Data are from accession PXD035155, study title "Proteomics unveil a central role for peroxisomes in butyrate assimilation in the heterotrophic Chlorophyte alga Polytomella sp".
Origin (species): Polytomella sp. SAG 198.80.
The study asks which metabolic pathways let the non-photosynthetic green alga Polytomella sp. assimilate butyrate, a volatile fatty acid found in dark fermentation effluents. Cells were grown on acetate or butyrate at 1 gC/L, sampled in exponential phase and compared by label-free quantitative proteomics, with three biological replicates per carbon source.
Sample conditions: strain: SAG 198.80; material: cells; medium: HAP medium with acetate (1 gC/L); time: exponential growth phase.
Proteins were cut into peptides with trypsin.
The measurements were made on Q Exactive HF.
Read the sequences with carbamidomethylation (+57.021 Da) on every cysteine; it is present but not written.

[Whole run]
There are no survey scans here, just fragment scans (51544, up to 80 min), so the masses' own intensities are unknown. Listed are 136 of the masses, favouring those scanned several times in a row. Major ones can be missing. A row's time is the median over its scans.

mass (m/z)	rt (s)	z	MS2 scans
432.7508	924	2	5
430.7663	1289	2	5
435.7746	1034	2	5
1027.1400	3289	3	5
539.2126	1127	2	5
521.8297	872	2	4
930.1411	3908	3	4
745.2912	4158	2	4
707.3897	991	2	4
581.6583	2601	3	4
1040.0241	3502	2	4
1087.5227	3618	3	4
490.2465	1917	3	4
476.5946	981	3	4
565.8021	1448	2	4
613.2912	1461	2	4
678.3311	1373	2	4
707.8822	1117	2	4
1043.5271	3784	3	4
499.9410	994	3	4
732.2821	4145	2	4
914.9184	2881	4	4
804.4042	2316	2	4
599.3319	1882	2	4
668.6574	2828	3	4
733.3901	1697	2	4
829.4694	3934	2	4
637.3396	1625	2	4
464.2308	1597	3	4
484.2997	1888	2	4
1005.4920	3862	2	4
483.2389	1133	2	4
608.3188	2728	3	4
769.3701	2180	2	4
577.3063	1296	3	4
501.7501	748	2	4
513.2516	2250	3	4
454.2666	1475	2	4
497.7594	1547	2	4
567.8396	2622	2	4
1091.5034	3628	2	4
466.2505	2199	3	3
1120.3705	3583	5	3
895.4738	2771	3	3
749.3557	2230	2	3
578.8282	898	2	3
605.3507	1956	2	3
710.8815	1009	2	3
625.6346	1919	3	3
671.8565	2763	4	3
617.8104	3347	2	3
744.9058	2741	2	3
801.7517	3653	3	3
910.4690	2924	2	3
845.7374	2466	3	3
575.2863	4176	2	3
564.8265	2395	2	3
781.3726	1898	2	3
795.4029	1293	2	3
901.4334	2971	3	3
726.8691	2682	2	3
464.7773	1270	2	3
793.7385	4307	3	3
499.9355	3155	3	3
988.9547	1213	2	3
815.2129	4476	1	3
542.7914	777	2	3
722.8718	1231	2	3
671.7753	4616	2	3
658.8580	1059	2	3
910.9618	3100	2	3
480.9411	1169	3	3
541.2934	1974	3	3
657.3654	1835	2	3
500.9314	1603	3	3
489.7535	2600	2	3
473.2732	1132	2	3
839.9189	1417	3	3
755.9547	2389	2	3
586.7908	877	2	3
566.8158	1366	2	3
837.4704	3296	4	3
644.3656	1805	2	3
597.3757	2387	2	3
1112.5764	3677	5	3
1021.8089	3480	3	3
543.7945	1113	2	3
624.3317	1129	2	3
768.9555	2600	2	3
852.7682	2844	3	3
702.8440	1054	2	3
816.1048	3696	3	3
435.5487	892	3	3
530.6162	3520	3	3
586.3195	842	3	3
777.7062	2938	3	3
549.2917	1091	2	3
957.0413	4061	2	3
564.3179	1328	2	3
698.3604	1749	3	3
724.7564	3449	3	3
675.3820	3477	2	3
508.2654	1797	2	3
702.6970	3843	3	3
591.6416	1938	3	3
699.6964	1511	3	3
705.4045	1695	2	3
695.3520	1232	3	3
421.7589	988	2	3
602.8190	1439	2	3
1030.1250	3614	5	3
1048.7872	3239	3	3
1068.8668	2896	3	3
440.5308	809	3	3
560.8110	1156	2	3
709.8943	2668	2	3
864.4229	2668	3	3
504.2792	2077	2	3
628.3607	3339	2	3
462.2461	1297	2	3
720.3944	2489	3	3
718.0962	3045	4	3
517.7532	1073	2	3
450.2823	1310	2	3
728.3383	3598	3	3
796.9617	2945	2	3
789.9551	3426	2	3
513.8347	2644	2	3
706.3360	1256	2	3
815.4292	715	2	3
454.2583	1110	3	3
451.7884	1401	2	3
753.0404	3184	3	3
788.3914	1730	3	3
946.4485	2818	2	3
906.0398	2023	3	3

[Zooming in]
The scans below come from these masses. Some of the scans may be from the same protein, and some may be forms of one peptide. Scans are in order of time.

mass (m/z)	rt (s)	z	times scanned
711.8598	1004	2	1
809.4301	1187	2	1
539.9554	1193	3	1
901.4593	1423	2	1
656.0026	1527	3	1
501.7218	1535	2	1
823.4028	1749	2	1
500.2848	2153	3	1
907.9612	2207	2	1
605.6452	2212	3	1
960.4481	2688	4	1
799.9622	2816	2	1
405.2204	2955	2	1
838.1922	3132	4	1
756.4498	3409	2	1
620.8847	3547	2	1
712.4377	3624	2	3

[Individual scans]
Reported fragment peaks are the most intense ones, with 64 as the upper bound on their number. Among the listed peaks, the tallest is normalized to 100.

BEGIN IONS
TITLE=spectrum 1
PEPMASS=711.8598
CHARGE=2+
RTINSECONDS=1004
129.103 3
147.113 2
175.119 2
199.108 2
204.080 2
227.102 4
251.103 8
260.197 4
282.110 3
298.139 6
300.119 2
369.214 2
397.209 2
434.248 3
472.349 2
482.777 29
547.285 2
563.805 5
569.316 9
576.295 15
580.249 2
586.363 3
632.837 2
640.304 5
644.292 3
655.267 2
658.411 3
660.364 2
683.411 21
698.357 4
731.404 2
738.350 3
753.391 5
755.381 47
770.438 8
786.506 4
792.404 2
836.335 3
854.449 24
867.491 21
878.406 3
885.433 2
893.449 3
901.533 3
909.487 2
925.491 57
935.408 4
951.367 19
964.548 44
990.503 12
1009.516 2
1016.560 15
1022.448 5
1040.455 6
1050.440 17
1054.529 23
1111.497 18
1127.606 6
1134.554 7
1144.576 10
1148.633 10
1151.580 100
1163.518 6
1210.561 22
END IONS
Annotated peaks:
129.103 y1-H2O
147.113 y1
251.103 a2
260.197 y2
472.349 y4
563.805 y10-H2O^2
658.411 y6
786.506 y7
836.335 b7
901.533 y8
951.367 b8
1016.560 y9
1050.440 b9
1163.518 b10
ID: DYQDDKADVILK
Reliability: 0.90
Another precursor seems to contribute: GNTPSPPSPPALASK (2+), giving y7 683.411, y8 770.438, y9 867.491, y10 964.548, y12 1148.633

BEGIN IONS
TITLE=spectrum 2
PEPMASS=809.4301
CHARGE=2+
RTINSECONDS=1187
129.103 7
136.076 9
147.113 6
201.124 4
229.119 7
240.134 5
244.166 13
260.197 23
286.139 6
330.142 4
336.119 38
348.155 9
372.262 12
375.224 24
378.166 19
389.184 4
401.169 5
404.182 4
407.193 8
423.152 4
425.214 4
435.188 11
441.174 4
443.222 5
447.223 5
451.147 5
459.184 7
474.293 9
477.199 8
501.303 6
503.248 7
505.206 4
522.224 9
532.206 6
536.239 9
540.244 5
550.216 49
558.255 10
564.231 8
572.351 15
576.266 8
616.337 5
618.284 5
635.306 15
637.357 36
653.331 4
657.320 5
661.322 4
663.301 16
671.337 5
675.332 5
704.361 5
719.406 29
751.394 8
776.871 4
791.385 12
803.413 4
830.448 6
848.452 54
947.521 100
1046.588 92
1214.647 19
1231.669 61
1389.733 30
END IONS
Annotated peaks:
129.103 y1-H2O
147.113 y1
201.124 a2
229.119 b2
244.166 y2
286.139 b3
330.142 internal EFA-H2O
348.155 internal EFA
372.262 y3
447.223 internal VEFA
477.199 internal EFAE
501.303 y4
616.337 y11^2
653.331 b7-H2O
671.337 b7
719.406 y6
830.448 y7-H2O
848.452 y7
947.521 y8
1046.588 y9
1214.647 y11-NH3
1231.669 y11
1389.733 y13
ID: IDGTGQVVEFAEKPK
Reliability: 0.99

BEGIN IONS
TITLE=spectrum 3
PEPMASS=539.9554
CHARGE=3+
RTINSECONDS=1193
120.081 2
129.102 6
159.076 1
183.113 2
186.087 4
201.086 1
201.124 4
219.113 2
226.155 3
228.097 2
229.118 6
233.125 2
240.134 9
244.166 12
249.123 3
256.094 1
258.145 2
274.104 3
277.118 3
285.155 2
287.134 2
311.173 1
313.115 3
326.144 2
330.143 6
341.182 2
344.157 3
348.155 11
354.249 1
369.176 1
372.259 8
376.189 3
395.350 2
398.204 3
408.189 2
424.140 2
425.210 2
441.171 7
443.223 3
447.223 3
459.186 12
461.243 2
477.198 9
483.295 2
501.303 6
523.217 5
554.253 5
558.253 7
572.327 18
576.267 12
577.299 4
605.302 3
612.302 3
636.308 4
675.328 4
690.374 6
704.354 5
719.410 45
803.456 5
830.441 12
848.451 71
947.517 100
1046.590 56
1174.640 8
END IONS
The same neutral mass as scan 2, at another charge and at about the same time. The peaks in common include that scan's b2, y2, y3, y4, y6, y7, y8 and y9.
Annotated peaks:
120.081 imm(F)
129.102 y1-H2O
159.076 internal GT
186.087 internal GQ
201.086 internal AE
201.124 a2
219.113 internal FA
226.155 y2-H2O
229.118 b2
244.166 y2
249.123 internal EF-CO
256.094 internal DGT-H2O
258.145 a3
274.104 internal DGT
277.118 internal EF
285.155 internal GQV
287.134 internal TGQ
330.143 internal EFA-H2O
344.157 internal GTGQ
348.155 internal EFA
354.249 y3-H2O
369.176 b4-H2O
372.259 y3
376.189 internal VEF
447.223 internal VEFA
477.198 internal EFAE
483.295 y4-H2O
501.303 y4
554.253 b6-H2O
719.410 y6
830.441 y7-H2O
848.451 y7
947.517 y8
1046.590 y9
1174.640 y10
ID: IDGTGQVVEFAEKPK
Reliability: 0.99

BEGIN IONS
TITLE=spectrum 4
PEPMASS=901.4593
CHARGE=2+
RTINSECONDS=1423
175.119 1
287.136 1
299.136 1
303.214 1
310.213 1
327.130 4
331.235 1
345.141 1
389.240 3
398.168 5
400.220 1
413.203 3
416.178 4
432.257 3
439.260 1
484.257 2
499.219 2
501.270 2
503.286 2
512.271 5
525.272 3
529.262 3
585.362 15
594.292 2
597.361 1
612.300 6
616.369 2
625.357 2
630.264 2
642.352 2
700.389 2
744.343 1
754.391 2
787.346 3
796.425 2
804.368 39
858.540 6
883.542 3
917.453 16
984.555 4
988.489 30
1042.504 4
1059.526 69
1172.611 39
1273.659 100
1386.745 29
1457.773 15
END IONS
Annotated peaks:
175.119 y1
287.136 internal SGAA
303.214 y2
327.130 b4-H2O
345.141 b4
398.168 b5-H2O
416.178 b5
432.257 y3
501.270 a6
529.262 b6
612.300 b7-H2O
787.346 y6-NH3
796.425 b9-H2O
804.368 y6
917.453 y7
988.489 y8
1042.504 y9-NH3
1059.526 y9
1172.611 y10
1273.659 y11
1386.745 y12
1457.773 y13
ID: ESGAAITIAALPCDEKR
Reliability: 0.99

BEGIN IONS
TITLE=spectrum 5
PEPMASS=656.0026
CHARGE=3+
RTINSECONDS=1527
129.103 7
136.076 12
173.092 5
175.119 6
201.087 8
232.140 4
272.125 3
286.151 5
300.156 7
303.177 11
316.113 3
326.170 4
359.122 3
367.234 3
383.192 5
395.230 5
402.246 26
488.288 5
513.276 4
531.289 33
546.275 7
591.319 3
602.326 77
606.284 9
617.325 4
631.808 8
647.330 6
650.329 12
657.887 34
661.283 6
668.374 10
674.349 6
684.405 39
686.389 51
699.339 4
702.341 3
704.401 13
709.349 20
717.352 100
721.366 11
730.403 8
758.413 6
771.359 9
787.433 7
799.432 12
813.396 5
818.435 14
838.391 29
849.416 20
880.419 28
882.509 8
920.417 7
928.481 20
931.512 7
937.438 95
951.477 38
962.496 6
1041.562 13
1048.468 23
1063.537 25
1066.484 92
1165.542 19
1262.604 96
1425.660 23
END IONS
Annotated peaks:
136.076 imm(Y)
173.092 a2
175.119 y1
201.087 b2
232.140 y2
286.151 y3-NH3
300.156 b3
303.177 y3
316.113 internal DAE
326.170 internal PVE
383.192 internal PVEG
395.230 b4-H2O
402.246 y4
488.288 internal KYPV
513.276 y5-H2O
531.289 y5
602.326 y6
631.808 y12^2
650.329 parent-NH3^3
661.283 internal PVEGYD
686.389 b6-H2O
699.339 y7-H2O
704.401 b6
709.349 b13-H2O^2
717.352 y7
880.419 y8
882.509 b8-H2O
920.417 y9-NH3
937.438 y9
1048.468 y10-H2O
1066.484 y10
1165.542 y11
1262.604 y12
1425.660 y13
ID: EAVIKYPVEGYDAEVAGR
Reliability: 0.99

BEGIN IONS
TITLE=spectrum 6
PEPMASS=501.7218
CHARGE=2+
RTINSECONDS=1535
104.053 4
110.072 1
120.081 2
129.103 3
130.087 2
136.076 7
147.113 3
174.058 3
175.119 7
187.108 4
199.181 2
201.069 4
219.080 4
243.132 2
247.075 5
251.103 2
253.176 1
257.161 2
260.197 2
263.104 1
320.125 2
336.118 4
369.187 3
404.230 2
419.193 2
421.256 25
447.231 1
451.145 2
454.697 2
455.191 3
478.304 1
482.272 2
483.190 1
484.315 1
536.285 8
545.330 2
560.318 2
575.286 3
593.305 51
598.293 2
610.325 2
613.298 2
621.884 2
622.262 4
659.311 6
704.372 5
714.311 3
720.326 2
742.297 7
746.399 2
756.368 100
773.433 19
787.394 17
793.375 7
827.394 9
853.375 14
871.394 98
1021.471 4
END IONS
Annotated peaks:
104.053 imm(M)
120.081 imm(F)
136.076 imm(Y)
175.119 y1
219.080 a2
247.075 b2
257.161 y2-NH3
263.104 internal DF
320.125 internal GDF
336.118 internal DYG
404.230 y3-NH3
419.193 internal GDFV
421.256 y3
451.145 internal DYGD
483.190 internal YGDF
536.285 y4
593.305 y5
756.368 y6
871.394 y7
ID: MDYGDFVR
Reliability: 0.99

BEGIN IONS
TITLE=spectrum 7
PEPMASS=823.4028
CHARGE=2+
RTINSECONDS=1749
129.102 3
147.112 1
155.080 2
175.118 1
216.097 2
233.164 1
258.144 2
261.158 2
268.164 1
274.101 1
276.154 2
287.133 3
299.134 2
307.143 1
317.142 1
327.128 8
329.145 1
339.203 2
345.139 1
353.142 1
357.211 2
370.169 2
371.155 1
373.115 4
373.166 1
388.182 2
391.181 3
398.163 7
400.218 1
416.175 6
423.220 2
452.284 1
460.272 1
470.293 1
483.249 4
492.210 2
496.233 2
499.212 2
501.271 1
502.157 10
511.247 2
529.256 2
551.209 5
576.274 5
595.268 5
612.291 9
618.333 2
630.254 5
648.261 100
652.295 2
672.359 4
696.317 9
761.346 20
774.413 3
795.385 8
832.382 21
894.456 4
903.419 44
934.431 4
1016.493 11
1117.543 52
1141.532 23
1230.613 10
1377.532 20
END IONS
Relative to scan 4, the neutral mass is about 156.11 Da lighter. The peaks in common include scan 4's b4, b5 and b6. Shifted by that mass: scan 4's y6 to 648.261 (y5 here), y7 to 761.346 (y6 here), y8 to 832.382 (y7 here), y9 to 903.419 (y8 here), y10 to 1016.493 (y9 here).
Annotated peaks:
129.102 y1-H2O
147.112 y1
216.097 internal SGA
258.144 y2-H2O
274.101 b3
276.154 y2
287.133 internal SGAA
317.142 a4
327.128 b4-H2O
345.139 b4
357.211 internal AAIT
373.115 internal PCD
373.166 y3-H2O
388.182 a5
391.181 y3
398.163 b5-H2O
416.175 b5
502.157 internal PCDE
511.247 b6-H2O
529.256 b6
551.209 y4
612.291 b7-H2O
630.254 y5-H2O
648.261 y5
761.346 y6
832.382 y7
903.419 y8
1016.493 y9
1117.543 y10
ID: ESGAAITIAALPCDEK
Reliability: 0.99

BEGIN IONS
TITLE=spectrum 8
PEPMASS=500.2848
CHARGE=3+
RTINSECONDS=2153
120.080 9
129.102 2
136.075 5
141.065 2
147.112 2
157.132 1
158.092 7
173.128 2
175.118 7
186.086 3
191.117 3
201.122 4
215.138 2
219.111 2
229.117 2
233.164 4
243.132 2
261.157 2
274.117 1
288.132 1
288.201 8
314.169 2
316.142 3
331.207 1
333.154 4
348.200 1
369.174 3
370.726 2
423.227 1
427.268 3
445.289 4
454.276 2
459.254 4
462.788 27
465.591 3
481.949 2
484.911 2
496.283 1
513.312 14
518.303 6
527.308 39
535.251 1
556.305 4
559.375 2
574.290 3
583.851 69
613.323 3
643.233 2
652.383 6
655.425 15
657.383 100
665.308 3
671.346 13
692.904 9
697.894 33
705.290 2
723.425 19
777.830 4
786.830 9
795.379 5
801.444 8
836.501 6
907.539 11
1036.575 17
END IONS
Annotated peaks:
120.080 imm(F)
158.092 a2
175.118 y1
186.086 b2
191.117 internal AF-CO
215.138 internal LE-CO
219.111 internal AF
233.164 internal FL-CO
243.132 internal LE
261.157 internal FL
288.201 y2
314.169 internal LEA
333.154 b3
370.726 y7^2
427.268 y8^2
454.276 y9-NH3^2
462.788 y9^2
496.283 y5-NH3
513.312 y5
518.303 y10-H2O^2
527.308 y10^2
583.851 y11^2
652.383 y6-NH3
657.383 y12^2
692.904 y13^2
723.425 y7-NH3
836.501 y8-NH3
907.539 y9-NH3
1036.575 y10-NH3
ID: NAFLEAIARPGALR
Reliability: 0.99

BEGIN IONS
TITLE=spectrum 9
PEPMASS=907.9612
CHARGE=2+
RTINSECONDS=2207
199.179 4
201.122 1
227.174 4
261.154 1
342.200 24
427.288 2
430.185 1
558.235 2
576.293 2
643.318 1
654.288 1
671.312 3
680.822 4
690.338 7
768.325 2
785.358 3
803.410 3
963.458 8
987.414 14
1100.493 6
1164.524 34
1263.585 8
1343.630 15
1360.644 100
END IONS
Annotated peaks:
199.179 a2
227.174 b2
261.154 y2
342.200 b3
576.293 y5
671.312 internal PVSNCL
680.822 y12^2
690.338 y6
963.458 y8
1164.524 y10
1263.585 y11
1343.630 y12-NH3
1360.644 y12
ID: LIDIPVSNCLNSDINK
Reliability: 0.99

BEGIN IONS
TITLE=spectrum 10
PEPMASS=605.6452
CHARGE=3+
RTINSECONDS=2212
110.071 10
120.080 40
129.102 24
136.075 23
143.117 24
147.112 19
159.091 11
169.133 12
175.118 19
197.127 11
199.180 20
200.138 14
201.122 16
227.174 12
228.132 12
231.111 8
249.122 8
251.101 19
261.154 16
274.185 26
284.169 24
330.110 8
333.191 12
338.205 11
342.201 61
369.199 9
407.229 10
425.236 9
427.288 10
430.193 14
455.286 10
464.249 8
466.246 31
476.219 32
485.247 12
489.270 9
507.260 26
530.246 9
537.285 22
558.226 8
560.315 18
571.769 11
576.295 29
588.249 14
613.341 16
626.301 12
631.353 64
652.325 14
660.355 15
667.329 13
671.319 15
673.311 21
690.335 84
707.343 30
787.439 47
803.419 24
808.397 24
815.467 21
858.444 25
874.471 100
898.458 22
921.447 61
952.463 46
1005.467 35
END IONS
The same neutral mass as scan 9, at another charge and at about the same time. The peaks in common include that scan's b2, b3, y2, y5 and y6.
Annotated peaks:
129.102 y1-H2O
147.112 y1
199.180 a2
227.174 b2
261.154 y2
342.201 b3
425.236 internal DIPV
427.288 a4
430.193 internal LNSD
455.286 b4
489.270 y4
530.246 y9-H2O^2
576.295 y5
671.319 internal PVSNCL
673.311 y6-NH3
690.335 y6
803.419 y7
ID: LIDIPVSNCLNSDINK
Reliability: 0.99

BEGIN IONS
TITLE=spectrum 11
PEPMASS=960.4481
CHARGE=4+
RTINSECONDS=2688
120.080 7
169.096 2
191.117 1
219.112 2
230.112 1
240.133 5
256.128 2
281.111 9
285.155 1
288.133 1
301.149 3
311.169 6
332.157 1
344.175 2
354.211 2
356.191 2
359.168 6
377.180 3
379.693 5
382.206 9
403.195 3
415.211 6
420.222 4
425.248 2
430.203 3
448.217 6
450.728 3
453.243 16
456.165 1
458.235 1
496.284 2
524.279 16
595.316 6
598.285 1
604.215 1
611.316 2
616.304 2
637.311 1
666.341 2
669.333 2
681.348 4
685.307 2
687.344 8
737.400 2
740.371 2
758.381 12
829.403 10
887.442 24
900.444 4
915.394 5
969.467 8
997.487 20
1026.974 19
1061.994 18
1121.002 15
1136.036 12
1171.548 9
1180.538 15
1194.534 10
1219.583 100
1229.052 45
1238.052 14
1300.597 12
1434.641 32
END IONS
Annotated peaks:
120.080 imm(F)
430.203 b4
598.285 b6-H2O
616.304 b6
669.333 b7-H2O
687.344 b7
740.371 b8-H2O
758.381 b8
829.403 b9
ID: DTNVVSAAADCLCLMMRTSKGASLAVM(+15.99)EAGFIGTM(+15.99)K
Reliability: 0.20
Could also be: DTNVVSAAADCLCLM(+15.99)MRTSKGASLAVMEAGFIGTM(+15.99)K [0.15]; DTNVVSAAADCLCLMM(+15.99)RTSKGASLAVMEAGFIGTM(+15.99)K [0.15]

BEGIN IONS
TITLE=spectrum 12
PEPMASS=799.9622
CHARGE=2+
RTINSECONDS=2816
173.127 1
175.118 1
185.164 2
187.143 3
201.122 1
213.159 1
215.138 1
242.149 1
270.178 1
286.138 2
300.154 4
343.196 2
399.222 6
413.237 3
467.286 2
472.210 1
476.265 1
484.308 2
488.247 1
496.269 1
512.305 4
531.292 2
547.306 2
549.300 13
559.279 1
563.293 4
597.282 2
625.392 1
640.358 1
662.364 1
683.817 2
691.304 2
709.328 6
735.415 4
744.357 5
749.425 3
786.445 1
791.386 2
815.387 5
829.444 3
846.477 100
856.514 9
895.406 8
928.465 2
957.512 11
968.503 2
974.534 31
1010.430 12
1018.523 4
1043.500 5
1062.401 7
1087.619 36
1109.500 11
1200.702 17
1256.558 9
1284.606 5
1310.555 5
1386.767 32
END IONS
Annotated peaks:
175.118 y1
185.164 a2
213.159 b2
242.149 internal LQ
270.178 b3
286.138 internal VGE
300.154 internal GEL
399.222 b4
413.237 internal GELL
484.308 a5
488.247 internal PGGYL
512.305 b5
625.392 b6
749.425 y7
829.444 y8-NH3
846.477 y8
957.512 y9-NH3
974.534 y9
1087.619 y10
1200.702 y11
1386.767 y13
ID: IVGELLQPGGYLALR
Reliability: 0.99

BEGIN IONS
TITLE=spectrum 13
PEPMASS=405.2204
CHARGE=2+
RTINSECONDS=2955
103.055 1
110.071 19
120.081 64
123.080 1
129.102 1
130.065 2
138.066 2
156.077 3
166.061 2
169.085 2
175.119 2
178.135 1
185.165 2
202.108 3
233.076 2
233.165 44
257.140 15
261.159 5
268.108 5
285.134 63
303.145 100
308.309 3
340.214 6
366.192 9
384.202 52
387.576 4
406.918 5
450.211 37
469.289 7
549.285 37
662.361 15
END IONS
Annotated peaks:
120.081 imm(F)
175.119 y1
233.165 a2
261.159 b2
549.285 y5
662.361 y6
ID: FLM(+15.99)GVAR
Reliability: 0.35

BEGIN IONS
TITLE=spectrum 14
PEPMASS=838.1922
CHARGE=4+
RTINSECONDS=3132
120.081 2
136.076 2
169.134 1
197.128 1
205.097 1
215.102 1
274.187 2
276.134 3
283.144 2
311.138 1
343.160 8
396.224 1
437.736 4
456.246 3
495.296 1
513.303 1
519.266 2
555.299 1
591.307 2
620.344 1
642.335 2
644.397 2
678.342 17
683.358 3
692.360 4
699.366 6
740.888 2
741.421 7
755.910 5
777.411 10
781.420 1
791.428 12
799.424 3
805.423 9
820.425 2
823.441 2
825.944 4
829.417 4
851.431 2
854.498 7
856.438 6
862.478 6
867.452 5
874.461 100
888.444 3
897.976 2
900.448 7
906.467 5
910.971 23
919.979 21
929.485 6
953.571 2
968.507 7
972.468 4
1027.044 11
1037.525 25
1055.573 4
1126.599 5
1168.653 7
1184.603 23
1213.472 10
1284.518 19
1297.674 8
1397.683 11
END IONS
Annotated peaks:
120.081 imm(F)
136.076 imm(Y)
169.134 internal PV-CO
197.128 internal PV
215.102 b2
274.187 y2
283.144 internal FY-CO
311.138 internal FY
343.160 b3
437.736 y8^2
456.246 b4
519.266 y9^2
591.307 y5
620.344 internal PVLFY
678.342 y6
699.366 b13^2
755.910 b14^2
777.411 y7
791.428 b15^2
825.944 b16-H2O^2
874.461 y8
919.979 b18-H2O^2
968.507 b19-H2O^2
1027.044 b20^2
1037.525 y9
1184.603 y10
1297.674 y11
ID: DVQLPFPGHGHVILASTSPVLFYPVSSTEVR
Reliability: 0.90

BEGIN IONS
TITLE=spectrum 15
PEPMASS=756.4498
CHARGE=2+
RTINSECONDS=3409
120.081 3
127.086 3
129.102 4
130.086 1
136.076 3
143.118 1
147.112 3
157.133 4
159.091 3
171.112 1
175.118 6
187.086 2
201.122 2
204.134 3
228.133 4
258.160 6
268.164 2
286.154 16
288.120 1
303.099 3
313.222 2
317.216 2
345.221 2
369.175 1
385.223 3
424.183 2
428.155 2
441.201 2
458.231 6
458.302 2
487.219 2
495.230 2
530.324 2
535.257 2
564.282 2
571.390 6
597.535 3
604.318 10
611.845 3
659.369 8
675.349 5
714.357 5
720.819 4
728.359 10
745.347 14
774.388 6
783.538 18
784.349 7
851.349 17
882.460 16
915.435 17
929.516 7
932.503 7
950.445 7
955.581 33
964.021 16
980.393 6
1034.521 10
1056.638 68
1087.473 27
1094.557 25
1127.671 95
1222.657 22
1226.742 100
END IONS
Annotated peaks:
143.118 internal VA-CO
159.091 imm(W)
171.112 internal VA
175.118 y1
258.160 a2
286.154 b2
345.221 y3
385.223 b3
458.302 y4
571.390 y5
783.538 y7
955.581 y9
1056.638 y10
1127.671 y11
1226.742 y12
ID: VWVATGDIVLLGLR
Reliability: 0.99

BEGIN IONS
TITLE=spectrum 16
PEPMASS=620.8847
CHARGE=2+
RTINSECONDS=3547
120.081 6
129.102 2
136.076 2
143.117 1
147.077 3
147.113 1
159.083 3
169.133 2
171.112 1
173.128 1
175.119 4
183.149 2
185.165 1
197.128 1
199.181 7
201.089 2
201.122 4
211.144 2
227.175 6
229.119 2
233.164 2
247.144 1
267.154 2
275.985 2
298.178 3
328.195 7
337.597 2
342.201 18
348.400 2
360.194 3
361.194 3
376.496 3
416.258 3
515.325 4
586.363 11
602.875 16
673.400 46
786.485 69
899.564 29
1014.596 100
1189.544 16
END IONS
Annotated peaks:
175.119 y1
199.181 a2
201.122 internal LD-CO
227.175 b2
229.119 internal LD
342.201 b3
786.485 y7
899.564 y8
1014.596 y9
ID: ILDLN(+0.98)LKAAIR
Reliability: 0.35

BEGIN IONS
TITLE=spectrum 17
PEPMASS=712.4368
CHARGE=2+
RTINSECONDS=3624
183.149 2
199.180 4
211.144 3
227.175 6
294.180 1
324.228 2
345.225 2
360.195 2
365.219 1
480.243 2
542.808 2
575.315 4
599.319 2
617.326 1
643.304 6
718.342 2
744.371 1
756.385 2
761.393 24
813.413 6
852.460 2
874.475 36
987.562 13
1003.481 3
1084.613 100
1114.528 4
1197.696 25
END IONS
Annotated peaks:
183.149 internal LP-CO
199.180 a2
211.144 internal LP
227.175 b2
324.228 internal ILP
345.225 y3
542.808 y9^2
575.315 y5
744.371 y6-NH3
761.393 y6
874.475 y7
987.562 y8
1084.613 y9
1197.696 y10
ID: IILPIIWTEGIR
Reliability: 0.99

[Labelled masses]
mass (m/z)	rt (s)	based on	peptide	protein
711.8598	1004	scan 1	DYQDDKADVILK	Eukaryotic translation initiation factor 4C (A0A7S0YR93)
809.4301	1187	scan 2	IDGTGQVVEFAEKPK	glucose-1-phosphate adenylyltransferase (A0A7S0VIV1)
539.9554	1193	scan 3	IDGTGQVVEFAEKPK	glucose-1-phosphate adenylyltransferase (A0A7S0VIV1)
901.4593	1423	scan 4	ESGAAITIAALPCDEKR	glucose-1-phosphate adenylyltransferase (A0A7S0VIV1)
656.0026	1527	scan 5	EAVIKYPVEGYDAEVAGR	Squalene monooxygenase (A0A7S0YK51)
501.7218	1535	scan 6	MDYGDFVR	glucose-1-phosphate adenylyltransferase (A0A7S0VIV1)
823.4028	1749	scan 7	ESGAAITIAALPCDEK	glucose-1-phosphate adenylyltransferase (A0A7S0VIV1)
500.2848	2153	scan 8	NAFLEAIARPGALR	Squalene monooxygenase (A0A7S0YK51)
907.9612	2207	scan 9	LIDIPVSNCLNSDINK	glucose-1-phosphate adenylyltransferase (A0A7S0VIV1)
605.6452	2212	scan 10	LIDIPVSNCLNSDINK	glucose-1-phosphate adenylyltransferase (A0A7S0VIV1)
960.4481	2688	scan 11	DTNVVSAAADCLCLMMRTSKGASLAVM(+15.99)EAGFIGTM(+15.99)K (only a guess)	Uncharacterized protein (A0A7S0V276), if the peptide is right
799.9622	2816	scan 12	IVGELLQPGGYLALR	Squalene monooxygenase (A0A7S0YK51)
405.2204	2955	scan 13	FLM(+15.99)GVAR (only a guess)	Uncharacterized protein (A0A7S0V276), if the peptide is right
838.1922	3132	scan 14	DVQLPFPGHGHVILASTSPVLFYPVSSTEVR	Squalene monooxygenase (A0A7S0YK51)
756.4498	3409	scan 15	VWVATGDIVLLGLR	Eukaryotic translation initiation factor 4C (A0A7S0YR93)
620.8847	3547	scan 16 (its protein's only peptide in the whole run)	ILDLN(+0.98)LKAAIR (only a guess)	Uncharacterized protein (A0A7S0UTQ1), if the peptide is right (rests on one peptide)
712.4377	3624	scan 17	IILPIIWTEGIR	Squalene monooxygenase (A0A7S0YK51)

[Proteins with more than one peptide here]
- Scans 1 and 15: 2 peptides of Eukaryotic translation initiation factor 4C (PPAR00522_LOCUS16786, A0A7S0YR93, Polytomella parva). These scans cover residues 69-94 of its 141 residues.
- Scans 2, 3, 4, 6, 7, 9 and 10: 5 peptides of glucose-1-phosphate adenylyltransferase (PPAR00522_LOCUS19356, A0A7S0VIV1, Polytomella parva). These scans cover residues 112-127, 215-222, 226-242 and 251-265 of its 268 residues.
- Scans 5, 8, 12, 14 and 17: 5 peptides of Squalene monooxygenase (PPAR00522_LOCUS14785, A0A7S0YK51, Polytomella parva). These scans cover residues 71-85, 112-129, 226-256, 290-303 and 474-485 of its 515 residues.